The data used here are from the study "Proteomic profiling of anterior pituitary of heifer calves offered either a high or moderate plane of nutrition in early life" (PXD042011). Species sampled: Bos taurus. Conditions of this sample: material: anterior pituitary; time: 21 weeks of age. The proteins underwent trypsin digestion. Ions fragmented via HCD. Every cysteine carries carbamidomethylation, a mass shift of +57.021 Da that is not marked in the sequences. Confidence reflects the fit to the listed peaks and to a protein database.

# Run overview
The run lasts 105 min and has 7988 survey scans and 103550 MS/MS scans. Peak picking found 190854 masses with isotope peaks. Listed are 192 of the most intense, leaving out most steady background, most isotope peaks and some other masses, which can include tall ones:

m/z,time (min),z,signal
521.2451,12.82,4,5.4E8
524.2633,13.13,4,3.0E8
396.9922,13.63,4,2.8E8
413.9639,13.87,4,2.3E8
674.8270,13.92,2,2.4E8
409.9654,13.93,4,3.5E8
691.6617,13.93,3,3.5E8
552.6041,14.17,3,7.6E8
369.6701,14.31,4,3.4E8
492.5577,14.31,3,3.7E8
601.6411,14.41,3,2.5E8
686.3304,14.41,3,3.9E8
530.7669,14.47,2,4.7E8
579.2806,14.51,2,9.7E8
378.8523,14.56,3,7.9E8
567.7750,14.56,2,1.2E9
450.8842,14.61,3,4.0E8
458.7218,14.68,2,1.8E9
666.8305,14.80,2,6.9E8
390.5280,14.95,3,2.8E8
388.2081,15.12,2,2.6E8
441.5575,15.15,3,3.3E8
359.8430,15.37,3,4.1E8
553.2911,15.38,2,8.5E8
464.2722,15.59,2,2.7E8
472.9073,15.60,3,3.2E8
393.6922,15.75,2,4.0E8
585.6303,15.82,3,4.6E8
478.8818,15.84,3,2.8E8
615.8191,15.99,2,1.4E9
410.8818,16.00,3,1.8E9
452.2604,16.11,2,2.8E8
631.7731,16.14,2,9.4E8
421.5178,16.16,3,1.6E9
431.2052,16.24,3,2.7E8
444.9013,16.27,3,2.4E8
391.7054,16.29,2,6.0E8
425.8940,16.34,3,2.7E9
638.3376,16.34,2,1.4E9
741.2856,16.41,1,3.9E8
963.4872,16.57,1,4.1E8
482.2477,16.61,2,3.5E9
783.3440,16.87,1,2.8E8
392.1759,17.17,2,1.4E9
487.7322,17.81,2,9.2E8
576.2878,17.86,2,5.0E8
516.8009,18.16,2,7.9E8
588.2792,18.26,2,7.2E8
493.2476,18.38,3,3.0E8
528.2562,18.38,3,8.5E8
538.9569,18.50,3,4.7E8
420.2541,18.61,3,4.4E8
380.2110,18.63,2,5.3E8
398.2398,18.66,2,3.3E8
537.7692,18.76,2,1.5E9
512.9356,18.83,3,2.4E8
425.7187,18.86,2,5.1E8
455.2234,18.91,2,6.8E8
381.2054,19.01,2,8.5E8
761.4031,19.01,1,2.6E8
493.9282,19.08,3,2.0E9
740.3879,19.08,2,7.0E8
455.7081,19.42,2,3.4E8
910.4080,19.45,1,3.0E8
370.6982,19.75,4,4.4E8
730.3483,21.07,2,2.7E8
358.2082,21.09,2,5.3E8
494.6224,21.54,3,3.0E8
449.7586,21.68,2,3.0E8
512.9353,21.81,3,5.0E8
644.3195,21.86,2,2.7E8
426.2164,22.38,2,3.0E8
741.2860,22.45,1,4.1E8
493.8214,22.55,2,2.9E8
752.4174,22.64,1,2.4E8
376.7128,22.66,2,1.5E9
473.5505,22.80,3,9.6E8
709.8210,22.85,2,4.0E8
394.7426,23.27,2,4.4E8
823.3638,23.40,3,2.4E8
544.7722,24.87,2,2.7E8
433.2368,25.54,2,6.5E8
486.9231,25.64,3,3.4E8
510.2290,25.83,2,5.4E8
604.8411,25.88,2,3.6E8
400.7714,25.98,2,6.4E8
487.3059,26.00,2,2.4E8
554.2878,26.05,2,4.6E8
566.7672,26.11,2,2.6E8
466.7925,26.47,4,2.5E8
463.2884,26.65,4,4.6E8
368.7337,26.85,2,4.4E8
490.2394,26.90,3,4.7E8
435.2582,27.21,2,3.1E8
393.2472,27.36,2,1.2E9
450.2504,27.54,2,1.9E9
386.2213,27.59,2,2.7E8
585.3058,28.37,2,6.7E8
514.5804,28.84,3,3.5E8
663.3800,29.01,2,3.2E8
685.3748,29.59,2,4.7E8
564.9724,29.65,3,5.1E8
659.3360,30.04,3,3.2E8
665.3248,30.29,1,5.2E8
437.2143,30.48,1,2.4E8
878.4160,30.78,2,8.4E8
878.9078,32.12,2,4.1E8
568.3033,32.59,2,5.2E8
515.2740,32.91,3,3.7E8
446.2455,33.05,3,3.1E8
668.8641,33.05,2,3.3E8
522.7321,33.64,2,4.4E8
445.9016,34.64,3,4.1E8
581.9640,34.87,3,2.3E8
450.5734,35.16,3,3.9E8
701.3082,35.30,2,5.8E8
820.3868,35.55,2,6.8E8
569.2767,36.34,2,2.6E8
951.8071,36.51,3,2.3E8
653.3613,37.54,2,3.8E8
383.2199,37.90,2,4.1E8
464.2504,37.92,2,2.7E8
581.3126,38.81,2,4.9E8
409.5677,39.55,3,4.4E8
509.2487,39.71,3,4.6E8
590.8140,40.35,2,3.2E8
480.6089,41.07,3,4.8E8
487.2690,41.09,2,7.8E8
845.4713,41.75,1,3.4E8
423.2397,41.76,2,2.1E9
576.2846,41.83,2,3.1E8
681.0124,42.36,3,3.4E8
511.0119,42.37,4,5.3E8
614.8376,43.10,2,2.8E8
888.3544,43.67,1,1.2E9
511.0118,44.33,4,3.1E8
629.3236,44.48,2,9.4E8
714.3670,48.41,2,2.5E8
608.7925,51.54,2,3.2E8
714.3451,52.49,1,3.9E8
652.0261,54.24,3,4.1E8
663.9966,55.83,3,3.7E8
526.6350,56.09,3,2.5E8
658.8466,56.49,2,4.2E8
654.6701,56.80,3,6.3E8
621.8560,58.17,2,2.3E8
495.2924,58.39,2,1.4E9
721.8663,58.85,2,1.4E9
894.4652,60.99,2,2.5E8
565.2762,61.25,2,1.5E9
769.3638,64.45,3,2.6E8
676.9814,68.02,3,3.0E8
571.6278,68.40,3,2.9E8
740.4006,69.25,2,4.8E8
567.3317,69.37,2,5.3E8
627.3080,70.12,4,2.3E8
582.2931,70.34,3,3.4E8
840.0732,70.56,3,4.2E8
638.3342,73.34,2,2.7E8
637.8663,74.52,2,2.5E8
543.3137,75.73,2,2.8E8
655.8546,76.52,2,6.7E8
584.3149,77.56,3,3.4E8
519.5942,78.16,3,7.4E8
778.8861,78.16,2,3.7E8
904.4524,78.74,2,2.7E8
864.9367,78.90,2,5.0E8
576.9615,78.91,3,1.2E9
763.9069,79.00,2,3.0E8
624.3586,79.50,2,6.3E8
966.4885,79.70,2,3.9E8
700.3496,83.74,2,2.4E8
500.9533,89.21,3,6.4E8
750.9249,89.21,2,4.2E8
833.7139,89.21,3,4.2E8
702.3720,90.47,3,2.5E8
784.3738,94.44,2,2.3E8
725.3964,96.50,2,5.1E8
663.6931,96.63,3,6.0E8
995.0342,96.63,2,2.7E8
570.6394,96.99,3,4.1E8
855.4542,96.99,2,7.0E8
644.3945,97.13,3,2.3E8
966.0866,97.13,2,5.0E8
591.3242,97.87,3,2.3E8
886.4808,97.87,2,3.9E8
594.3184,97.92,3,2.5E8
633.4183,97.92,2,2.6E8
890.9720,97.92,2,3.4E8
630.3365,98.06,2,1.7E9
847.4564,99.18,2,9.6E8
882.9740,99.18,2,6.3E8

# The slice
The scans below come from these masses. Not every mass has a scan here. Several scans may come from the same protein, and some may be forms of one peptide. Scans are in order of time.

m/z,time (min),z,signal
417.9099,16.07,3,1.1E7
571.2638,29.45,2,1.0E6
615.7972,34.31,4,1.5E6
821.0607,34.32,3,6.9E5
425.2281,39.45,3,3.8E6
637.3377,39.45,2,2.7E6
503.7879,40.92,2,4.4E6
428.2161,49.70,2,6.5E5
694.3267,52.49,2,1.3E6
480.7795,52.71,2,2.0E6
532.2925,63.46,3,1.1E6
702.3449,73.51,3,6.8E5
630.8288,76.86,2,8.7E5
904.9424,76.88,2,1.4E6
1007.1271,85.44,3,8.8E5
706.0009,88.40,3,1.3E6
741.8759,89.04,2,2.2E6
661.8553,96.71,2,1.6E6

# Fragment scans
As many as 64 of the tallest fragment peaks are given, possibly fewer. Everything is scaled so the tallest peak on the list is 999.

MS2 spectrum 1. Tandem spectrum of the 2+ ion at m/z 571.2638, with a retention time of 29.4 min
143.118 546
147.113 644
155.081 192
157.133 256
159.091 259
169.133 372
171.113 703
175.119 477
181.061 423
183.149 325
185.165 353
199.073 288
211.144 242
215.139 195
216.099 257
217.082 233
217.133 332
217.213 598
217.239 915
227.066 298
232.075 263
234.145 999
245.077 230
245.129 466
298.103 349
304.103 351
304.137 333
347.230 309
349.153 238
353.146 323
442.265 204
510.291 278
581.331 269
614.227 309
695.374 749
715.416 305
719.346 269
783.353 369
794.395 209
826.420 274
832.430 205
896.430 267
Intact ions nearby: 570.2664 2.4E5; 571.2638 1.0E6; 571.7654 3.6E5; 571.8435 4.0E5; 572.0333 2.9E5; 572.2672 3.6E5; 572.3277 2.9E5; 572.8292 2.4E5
Sequence: EDAMNAYISK
Match probability: 99%
Lower-ranked matches: none
From: Acyl-CoA-binding domain-containing protein 7 (ACBD7, Q3SZF0)
Matched peaks: y1 147.11, y2 234.15, y3 347.23, y4 510.29, y5 581.33, y6 695.37, y7 826.42, b2 245.08, b2-18 227.07, b3-18 298.10, b6-18 614.23, a2 217.08, internal NAY 349.15

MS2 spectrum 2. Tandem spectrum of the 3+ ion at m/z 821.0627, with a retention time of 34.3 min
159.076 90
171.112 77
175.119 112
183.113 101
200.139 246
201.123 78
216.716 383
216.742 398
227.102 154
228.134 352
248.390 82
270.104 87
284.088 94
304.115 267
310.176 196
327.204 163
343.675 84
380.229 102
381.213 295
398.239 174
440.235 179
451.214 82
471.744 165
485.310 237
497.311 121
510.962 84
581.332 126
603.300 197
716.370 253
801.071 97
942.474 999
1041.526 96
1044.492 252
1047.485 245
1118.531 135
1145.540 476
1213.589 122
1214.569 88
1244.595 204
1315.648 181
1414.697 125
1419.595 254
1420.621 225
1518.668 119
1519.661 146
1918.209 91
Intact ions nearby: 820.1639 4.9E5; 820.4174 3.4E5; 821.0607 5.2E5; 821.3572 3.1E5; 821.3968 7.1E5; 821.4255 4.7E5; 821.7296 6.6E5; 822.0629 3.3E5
Sequence: IRTTEDTTEAEGDVPELYHQR as its M+1 isotope
Match probability: 90%
Lower-ranked matches: none
From: KIF-binding protein (KIFBP, Q3SYS9)
Matched peaks: y1 175.12, y3 440.24, y4 603.30, y7 942.47, y7^2+ 471.74, y10 1213.59, b6 716.37, b9 1047.49, b10 1118.53, b14 1518.67, b4-17^2+ 228.13, b8-17^2+ 451.21, b14 isotope 1519.66

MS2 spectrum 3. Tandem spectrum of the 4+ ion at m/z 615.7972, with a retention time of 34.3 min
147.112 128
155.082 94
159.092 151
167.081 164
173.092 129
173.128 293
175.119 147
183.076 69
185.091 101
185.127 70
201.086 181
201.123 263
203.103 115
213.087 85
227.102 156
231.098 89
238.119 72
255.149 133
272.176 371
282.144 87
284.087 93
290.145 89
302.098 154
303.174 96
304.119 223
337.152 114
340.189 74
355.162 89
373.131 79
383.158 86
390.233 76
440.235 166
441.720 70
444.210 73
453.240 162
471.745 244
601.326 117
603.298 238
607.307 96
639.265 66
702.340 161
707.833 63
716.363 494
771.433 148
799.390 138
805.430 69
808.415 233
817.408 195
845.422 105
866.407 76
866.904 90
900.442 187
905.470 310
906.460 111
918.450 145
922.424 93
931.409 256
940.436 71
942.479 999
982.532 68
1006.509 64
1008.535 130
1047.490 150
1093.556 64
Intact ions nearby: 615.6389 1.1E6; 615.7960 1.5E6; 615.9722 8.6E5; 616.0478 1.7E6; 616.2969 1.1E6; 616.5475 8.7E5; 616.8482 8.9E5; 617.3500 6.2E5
Sequence: IRTTEDTTEAEGDVPELYHQR
Match probability: 99%
Lower-ranked matches: none
From: KIF-binding protein (KIFBP, Q3SYS9)
Matched peaks: y1 175.12, y2 303.17, y3 440.24, y4 603.30, y6 845.42, y7 942.48, y7^2+ 471.75, y10^2+ 607.31, b5 601.33, b6 716.36, b7 817.41, b8 918.45, b9 1047.49, b7-18 799.39, b8-18 900.44, internal EGD-18 284.09, internal EGD 302.10, internal AEGD 373.13
Probable co-eluting peptide: LSLEGDHSTPPSAYGSVK/3 at m/z 615.64, with y1 147.11, b2 201.12, y4 390.23, y8 808.42, y9 905.47, b9 940.44, y11 1093.56

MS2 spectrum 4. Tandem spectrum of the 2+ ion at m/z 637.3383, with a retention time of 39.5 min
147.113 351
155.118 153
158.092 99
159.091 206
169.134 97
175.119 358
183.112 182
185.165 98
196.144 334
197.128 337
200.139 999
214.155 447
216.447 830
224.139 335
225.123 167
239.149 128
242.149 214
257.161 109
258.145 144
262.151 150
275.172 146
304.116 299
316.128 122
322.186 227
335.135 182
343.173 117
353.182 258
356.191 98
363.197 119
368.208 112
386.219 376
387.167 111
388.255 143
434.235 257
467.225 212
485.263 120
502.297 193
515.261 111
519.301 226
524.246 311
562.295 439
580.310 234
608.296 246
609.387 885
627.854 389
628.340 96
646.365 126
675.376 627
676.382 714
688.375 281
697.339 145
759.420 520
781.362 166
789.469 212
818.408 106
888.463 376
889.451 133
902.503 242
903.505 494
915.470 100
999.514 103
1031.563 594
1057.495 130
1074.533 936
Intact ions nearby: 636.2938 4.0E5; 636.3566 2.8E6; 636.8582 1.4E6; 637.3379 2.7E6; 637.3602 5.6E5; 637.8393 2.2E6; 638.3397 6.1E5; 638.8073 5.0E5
Sequence: AKWEAWNLQK
Match probability: 99%
Lower-ranked matches: none
From: Acyl-CoA-binding domain-containing protein 7 (ACBD7, Q3SZF0)
Matched peaks: y1 147.11, y2 275.17, y3 388.26, y4 502.30, y5 688.38, y6 759.42, y7 888.46, y8 1074.53, b2 200.14, b3 386.22, b4 515.26, b8 999.51, y2-18 257.16, y2-17 258.15, b2-17 183.11, b3-18 368.21, prec-18^2+ 628.34, internal NLQ 356.19, internal WEA 387.17, imm. W 159.09

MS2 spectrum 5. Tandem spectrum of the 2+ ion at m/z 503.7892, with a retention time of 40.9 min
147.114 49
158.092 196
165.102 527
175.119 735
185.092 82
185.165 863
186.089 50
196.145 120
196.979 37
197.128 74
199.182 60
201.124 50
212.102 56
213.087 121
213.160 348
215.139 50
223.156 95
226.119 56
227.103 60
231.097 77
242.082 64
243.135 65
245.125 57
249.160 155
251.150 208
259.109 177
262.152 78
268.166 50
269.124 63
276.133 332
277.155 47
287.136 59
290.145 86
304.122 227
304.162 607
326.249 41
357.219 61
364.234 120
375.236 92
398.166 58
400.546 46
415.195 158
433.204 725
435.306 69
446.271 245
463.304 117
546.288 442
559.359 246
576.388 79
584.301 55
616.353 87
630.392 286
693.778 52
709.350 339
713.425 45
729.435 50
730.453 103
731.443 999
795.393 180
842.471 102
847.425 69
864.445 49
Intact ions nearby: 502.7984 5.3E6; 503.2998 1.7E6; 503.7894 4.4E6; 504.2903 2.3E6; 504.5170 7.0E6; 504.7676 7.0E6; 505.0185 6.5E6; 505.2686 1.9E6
Sequence: FQTALALSR
Match probability: 99%
Lower-ranked matches: none
From: KIF-binding protein (KIFBP, Q3SYS9)
Matched peaks: y1 175.12, y2 262.15, y3 375.24, y4 446.27, y5 559.36, y6 630.39, y7 731.44, b2 276.13, y1-17 158.09, y2-17 245.13, y3-18 357.22, y7-18 713.43, y8-17 842.47, b2-17 259.11

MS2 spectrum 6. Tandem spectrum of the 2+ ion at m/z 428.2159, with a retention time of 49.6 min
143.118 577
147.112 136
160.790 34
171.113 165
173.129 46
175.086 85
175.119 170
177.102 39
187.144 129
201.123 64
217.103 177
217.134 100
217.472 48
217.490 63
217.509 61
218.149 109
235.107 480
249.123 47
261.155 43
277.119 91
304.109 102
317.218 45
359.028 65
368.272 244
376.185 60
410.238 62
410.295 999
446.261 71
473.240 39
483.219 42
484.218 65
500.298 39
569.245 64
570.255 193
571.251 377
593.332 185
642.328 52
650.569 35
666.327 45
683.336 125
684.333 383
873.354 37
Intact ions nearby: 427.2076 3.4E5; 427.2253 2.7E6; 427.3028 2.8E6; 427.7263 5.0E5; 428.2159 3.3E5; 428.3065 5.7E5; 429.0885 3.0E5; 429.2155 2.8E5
Sequence: DFFEVAK
Match probability: 99%
Lower-ranked matches: none
From: Exocyst complex component 1 (EXOC1, F1MC63)
Matched peaks: y1 147.11, y2 218.15, y3 317.22, y4 446.26, y5 593.33, y2-17 201.12, a2 235.11

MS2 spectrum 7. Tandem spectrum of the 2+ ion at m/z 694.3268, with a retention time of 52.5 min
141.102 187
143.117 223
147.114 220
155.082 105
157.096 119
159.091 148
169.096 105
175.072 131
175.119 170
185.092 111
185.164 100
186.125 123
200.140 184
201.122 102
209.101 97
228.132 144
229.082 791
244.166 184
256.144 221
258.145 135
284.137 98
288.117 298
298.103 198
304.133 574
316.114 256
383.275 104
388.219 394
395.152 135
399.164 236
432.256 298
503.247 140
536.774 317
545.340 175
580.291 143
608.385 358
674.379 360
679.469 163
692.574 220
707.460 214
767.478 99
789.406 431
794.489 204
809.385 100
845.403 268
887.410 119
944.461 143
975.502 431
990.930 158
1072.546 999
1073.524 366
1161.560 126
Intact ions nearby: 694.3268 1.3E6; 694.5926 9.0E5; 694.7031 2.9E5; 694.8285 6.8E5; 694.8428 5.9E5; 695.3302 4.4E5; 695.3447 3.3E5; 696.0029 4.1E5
Sequence: [Acetyl]-ADSPWDEIREK
Match probability: 99%
Lower-ranked matches: none
From: KIF-binding protein (KIFBP, Q3SYS9)
Matched peaks: y1 147.11, y3 432.26, y4 545.34, y5 674.38, y6 789.41, y7 975.50, y8 1072.55, y8^2+ 536.77, y9^2+ 580.29, b2 229.08, b3 316.11, y2-18 258.15, b3-18 298.10, b4-18 395.15, a3 288.12, internal SP-28 157.10, internal SP 185.09, internal PW-28 256.14, internal PW 284.14, internal PWD 399.16, imm. W 159.09

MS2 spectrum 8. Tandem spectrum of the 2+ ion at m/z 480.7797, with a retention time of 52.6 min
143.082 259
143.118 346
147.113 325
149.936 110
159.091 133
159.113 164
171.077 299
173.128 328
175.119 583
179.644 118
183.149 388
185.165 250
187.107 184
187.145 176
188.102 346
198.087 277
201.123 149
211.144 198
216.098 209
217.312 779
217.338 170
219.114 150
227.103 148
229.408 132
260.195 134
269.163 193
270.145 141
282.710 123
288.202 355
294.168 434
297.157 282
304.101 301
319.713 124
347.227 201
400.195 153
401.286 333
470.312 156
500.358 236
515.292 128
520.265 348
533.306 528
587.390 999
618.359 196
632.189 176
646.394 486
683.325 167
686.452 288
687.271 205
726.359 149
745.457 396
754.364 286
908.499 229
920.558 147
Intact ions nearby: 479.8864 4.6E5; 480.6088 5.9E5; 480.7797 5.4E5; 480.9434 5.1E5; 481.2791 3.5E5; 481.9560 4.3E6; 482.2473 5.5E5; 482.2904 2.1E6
Sequence: NTVIWSIK
Match probability: 99%
Lower-ranked matches: none
From: AP-1 complex subunit mu-2 (AP1M2, Q3SYW1)
Matched peaks: y1 147.11, y2 260.20, y3 347.23, y4 533.31, y5 646.39, y6 745.46, b2 216.10, y4-18 515.29, b2-18 198.09, b3-18 297.16, a2 188.10, imm. W 159.09
Probable co-eluting peptide: RHPEYAVSVLLR/3 at m/z 480.61, with y1 175.12, y2 288.20, b2 294.17, y3 401.29, b5 683.33, y6 686.45, b6 754.36, y8 920.56

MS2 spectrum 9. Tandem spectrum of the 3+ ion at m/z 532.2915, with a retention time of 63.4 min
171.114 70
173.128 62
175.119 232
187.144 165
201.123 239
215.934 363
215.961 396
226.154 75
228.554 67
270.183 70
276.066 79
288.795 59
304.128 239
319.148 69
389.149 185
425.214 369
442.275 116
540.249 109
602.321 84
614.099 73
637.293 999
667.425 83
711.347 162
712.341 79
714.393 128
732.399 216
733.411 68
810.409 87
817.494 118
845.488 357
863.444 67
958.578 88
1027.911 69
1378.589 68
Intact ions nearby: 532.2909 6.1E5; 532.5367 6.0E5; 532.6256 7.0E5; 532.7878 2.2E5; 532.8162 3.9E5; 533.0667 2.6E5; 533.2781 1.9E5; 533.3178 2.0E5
Sequence: YRLPTTLLPDSYR
Match probability: 99%
Lower-ranked matches: none
From: Aminopeptidase N (ANPEP, P79098)
Matched peaks: y1 175.12, y3 425.21, y4 540.25, y5 637.29, y5^2+ 319.15, b6 732.40, b7 845.49, b8 958.58, b6-18 714.39, a7 817.49

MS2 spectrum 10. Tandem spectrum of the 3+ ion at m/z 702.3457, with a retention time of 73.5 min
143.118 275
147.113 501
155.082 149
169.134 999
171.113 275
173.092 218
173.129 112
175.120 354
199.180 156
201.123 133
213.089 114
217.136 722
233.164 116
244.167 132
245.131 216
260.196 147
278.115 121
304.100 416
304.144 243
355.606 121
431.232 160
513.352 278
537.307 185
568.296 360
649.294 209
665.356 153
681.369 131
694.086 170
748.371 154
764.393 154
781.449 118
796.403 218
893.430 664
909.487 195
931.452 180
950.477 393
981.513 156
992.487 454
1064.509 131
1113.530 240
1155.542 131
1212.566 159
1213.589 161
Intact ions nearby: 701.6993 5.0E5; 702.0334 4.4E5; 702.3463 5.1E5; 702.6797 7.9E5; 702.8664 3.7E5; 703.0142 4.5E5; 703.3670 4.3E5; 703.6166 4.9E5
Sequence: LMFDRTEVYGPMQNYLK
Match probability: 99%
Lower-ranked matches: none
From: Aminopeptidase N (ANPEP, P79098)
Matched peaks: y1 147.11, y2 260.20, y4 537.31, y5 665.36, y6 796.40, y8 950.48, y9 1113.53, b2 245.13, b7 893.43, b8 992.49, b9 1155.54, b10 1212.57, a2 217.14

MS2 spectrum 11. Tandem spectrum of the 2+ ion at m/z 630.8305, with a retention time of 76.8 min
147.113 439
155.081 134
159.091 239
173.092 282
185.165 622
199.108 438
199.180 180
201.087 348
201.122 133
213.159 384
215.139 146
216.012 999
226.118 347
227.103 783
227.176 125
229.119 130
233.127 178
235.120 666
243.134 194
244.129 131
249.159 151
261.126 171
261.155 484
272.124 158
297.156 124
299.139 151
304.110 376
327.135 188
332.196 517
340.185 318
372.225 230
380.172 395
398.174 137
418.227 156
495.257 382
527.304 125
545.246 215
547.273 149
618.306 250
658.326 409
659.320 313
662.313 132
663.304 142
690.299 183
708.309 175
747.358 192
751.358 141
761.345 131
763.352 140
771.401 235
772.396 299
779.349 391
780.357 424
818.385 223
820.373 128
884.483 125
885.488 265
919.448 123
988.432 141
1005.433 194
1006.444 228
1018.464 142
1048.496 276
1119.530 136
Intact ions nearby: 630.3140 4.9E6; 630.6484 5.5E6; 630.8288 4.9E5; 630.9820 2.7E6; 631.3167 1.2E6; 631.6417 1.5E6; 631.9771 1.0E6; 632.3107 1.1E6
Sequence: IVEVFSEYFK
Match probability: 90%
Lower-ranked matches: none
From: AP-1 complex subunit mu-2 (AP1M2, Q3SYW1)
Matched peaks: y1 147.11, y6 820.37, y7 919.45, y8 1048.50, b2 213.16, a2 185.17
Probable co-eluting peptide: HPYFYAPELLYYANK/3 at m/z 630.31, with b2 235.12, y2 261.16, y4 495.26, b4 545.25, b5 708.31, y6 771.40, b6 779.35, y7 884.48

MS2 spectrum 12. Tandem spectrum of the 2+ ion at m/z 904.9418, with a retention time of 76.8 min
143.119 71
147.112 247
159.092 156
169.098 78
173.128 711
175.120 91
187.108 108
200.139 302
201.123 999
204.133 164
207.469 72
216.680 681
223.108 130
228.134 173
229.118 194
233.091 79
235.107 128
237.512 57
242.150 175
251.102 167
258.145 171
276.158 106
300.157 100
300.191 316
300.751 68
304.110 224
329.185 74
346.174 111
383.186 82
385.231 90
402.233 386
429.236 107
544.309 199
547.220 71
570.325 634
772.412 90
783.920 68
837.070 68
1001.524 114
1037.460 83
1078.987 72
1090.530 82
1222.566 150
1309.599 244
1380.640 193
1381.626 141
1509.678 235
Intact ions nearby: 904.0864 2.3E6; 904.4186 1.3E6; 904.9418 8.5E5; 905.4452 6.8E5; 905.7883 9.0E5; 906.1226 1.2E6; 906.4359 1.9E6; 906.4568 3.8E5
Sequence: unknown

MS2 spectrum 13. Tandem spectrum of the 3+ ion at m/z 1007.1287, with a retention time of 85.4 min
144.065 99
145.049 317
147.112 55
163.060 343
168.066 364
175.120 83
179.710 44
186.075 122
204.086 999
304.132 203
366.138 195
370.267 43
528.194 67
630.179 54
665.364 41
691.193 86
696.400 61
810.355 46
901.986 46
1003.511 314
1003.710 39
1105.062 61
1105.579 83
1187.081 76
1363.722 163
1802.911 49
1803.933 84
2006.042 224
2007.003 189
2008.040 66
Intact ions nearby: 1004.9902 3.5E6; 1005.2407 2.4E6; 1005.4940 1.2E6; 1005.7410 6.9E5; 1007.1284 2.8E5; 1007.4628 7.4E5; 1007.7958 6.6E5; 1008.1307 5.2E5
Sequence: not identified

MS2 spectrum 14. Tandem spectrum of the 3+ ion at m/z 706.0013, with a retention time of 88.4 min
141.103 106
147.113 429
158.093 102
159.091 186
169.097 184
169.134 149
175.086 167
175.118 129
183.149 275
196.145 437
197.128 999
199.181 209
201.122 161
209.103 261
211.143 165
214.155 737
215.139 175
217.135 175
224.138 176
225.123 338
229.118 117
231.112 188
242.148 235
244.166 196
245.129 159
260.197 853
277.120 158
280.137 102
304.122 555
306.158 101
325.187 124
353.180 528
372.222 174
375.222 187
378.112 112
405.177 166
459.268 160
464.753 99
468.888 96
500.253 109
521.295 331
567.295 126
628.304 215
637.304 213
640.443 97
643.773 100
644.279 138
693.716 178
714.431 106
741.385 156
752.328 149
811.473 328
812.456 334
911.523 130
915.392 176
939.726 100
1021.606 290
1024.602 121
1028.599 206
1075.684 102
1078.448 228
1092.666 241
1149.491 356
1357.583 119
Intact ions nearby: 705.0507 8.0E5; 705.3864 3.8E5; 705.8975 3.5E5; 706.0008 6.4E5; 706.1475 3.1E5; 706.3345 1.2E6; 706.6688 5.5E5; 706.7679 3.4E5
Sequence: QIQFEIAHAYYDMMDLK
Match probability: 99%
Lower-ranked matches: none
From: KIF-binding protein (KIFBP, Q3SYS9)
Matched peaks: y1 147.11, y2 260.20, y3 375.22, y5 637.30, y6 752.33, y7 915.39, y8 1078.45, y9 1149.49, y10^2+ 643.77, y11 1357.58, b2 242.15, b2-18 224.14, b2-17 225.12, b3-17 353.18, b4-17 500.25, b5-18 628.30, b6-18 741.39, a2 214.16, internal AHA 280.14, internal DMM 378.11, internal QFE 405.18, y10^2+ isotope 644.28

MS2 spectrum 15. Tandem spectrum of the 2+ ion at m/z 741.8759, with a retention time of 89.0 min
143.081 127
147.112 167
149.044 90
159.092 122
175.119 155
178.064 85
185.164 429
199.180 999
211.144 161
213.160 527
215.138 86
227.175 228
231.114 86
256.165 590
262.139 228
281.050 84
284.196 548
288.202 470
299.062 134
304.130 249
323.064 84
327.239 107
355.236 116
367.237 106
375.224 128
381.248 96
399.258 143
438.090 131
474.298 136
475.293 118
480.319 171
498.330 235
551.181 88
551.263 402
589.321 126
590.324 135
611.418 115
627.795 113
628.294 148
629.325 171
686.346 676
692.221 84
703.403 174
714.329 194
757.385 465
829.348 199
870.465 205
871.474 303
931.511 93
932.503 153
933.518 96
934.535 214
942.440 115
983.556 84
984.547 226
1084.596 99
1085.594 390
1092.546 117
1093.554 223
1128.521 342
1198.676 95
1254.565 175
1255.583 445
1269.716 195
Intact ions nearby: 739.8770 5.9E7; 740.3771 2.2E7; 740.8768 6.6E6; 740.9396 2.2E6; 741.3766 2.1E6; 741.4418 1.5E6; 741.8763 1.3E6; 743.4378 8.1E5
Sequence: AALVWLDYPCFK
Match probability: 99%
Lower-ranked matches: none
From: 2'-5' oligoadenylate synthase (OAS1Y, F1MV66)
Matched peaks: y1 147.11, y4 551.26, y5 714.33, y6 829.35, y7 942.44, y8 1128.52, b2 143.08, b3 256.17, b4 355.24, a4 327.24, imm. W 159.09
Probable co-eluting peptide: VIAITLLAGPEDLR/2 at m/z 740.94, with y1 175.12, b2 213.16, b3 284.20, y2 288.20, b5 498.33, y5 629.33, y6 686.35, y7 757.39, y8 870.47, y9 983.56, y10 1084.60

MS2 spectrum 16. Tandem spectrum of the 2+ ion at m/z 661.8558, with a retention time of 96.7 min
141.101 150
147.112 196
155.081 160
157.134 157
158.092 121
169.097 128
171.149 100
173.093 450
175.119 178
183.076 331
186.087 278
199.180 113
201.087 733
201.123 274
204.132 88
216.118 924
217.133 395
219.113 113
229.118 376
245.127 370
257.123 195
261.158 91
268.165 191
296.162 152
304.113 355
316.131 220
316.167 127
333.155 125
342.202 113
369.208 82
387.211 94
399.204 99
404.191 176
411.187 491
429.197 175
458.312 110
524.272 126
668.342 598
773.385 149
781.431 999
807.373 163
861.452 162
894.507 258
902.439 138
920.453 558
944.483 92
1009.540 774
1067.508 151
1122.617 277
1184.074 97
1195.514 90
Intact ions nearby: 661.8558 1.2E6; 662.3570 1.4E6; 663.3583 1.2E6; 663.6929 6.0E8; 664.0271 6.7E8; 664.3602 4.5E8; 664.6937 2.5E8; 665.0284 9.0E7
Sequence: EAIDIICTFLK
Match probability: 99%
Lower-ranked matches: none
From: 2'-5' oligoadenylate synthase (OAS1Y, F1MV66)
Matched peaks: y1 147.11, y5 668.34, y6 781.43, y7 894.51, y8 1009.54, y9 1122.62, b2 201.09, b4 429.20, b2-18 183.08, b3-18 296.16, b4-18 411.19, b5-18 524.27, a2 173.09, internal ID-28 201.12, internal ID 229.12, internal FL 261.16, internal IDI 342.20

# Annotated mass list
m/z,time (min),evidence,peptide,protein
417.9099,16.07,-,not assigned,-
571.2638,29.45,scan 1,EDAMNAYISK,ACBD7
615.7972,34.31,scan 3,IRTTEDTTEAEGDVPELYHQR,KIFBP
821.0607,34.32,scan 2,IRTTEDTTEAEGDVPELYHQR as its M+1 isotope,KIFBP
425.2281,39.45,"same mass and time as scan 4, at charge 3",AKWEAWNLQK,ACBD7
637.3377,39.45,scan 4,AKWEAWNLQK,ACBD7
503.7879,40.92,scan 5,FQTALALSR,KIFBP
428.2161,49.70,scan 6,DFFEVAK,EXOC1
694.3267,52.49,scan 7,[Acetyl]-ADSPWDEIREK,KIFBP
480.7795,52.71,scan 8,NTVIWSIK,AP1M2
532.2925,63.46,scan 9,YRLPTTLLPDSYR,ANPEP
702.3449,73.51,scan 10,LMFDRTEVYGPMQNYLK,ANPEP
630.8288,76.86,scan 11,IVEVFSEYFK,AP1M2
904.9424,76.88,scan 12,not assigned,-
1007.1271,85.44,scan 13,not assigned,-
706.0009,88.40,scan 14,QIQFEIAHAYYDMMDLK,KIFBP
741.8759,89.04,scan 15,AALVWLDYPCFK,OAS1Y
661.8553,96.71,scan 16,EAIDIICTFLK,OAS1Y

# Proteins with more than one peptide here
- Scans 1 and 4: 2 peptides of Acyl-CoA-binding domain-containing protein 7 (ACBD7, Q3SZF0). These scans cover residues 55-64 and 69-78 of its 88 residues.
- Scans 2, 3, 5, 7 and 14: 4 peptides of KIF-binding protein (KIFBP, Q3SYS9). These scans cover residues 2-21, 286-306 and 472-488 of its 621 residues.
- Scans 8 and 11: 2 peptides of AP-1 complex subunit mu-2 (AP1M2, Q3SYW1). These scans cover residues 87-96 and 339-346 of its 423 residues.
- Scans 9 and 10: 2 peptides of Aminopeptidase N (ANPEP, P79098). These scans cover residues 71-83 and 706-722 of its 965 residues.
- Scans 15 and 16: 2 peptides of 2'-5' oligoadenylate synthase (OAS1Y, F1MV66). These scans cover residues 31-41 and 322-333 of its 389 residues.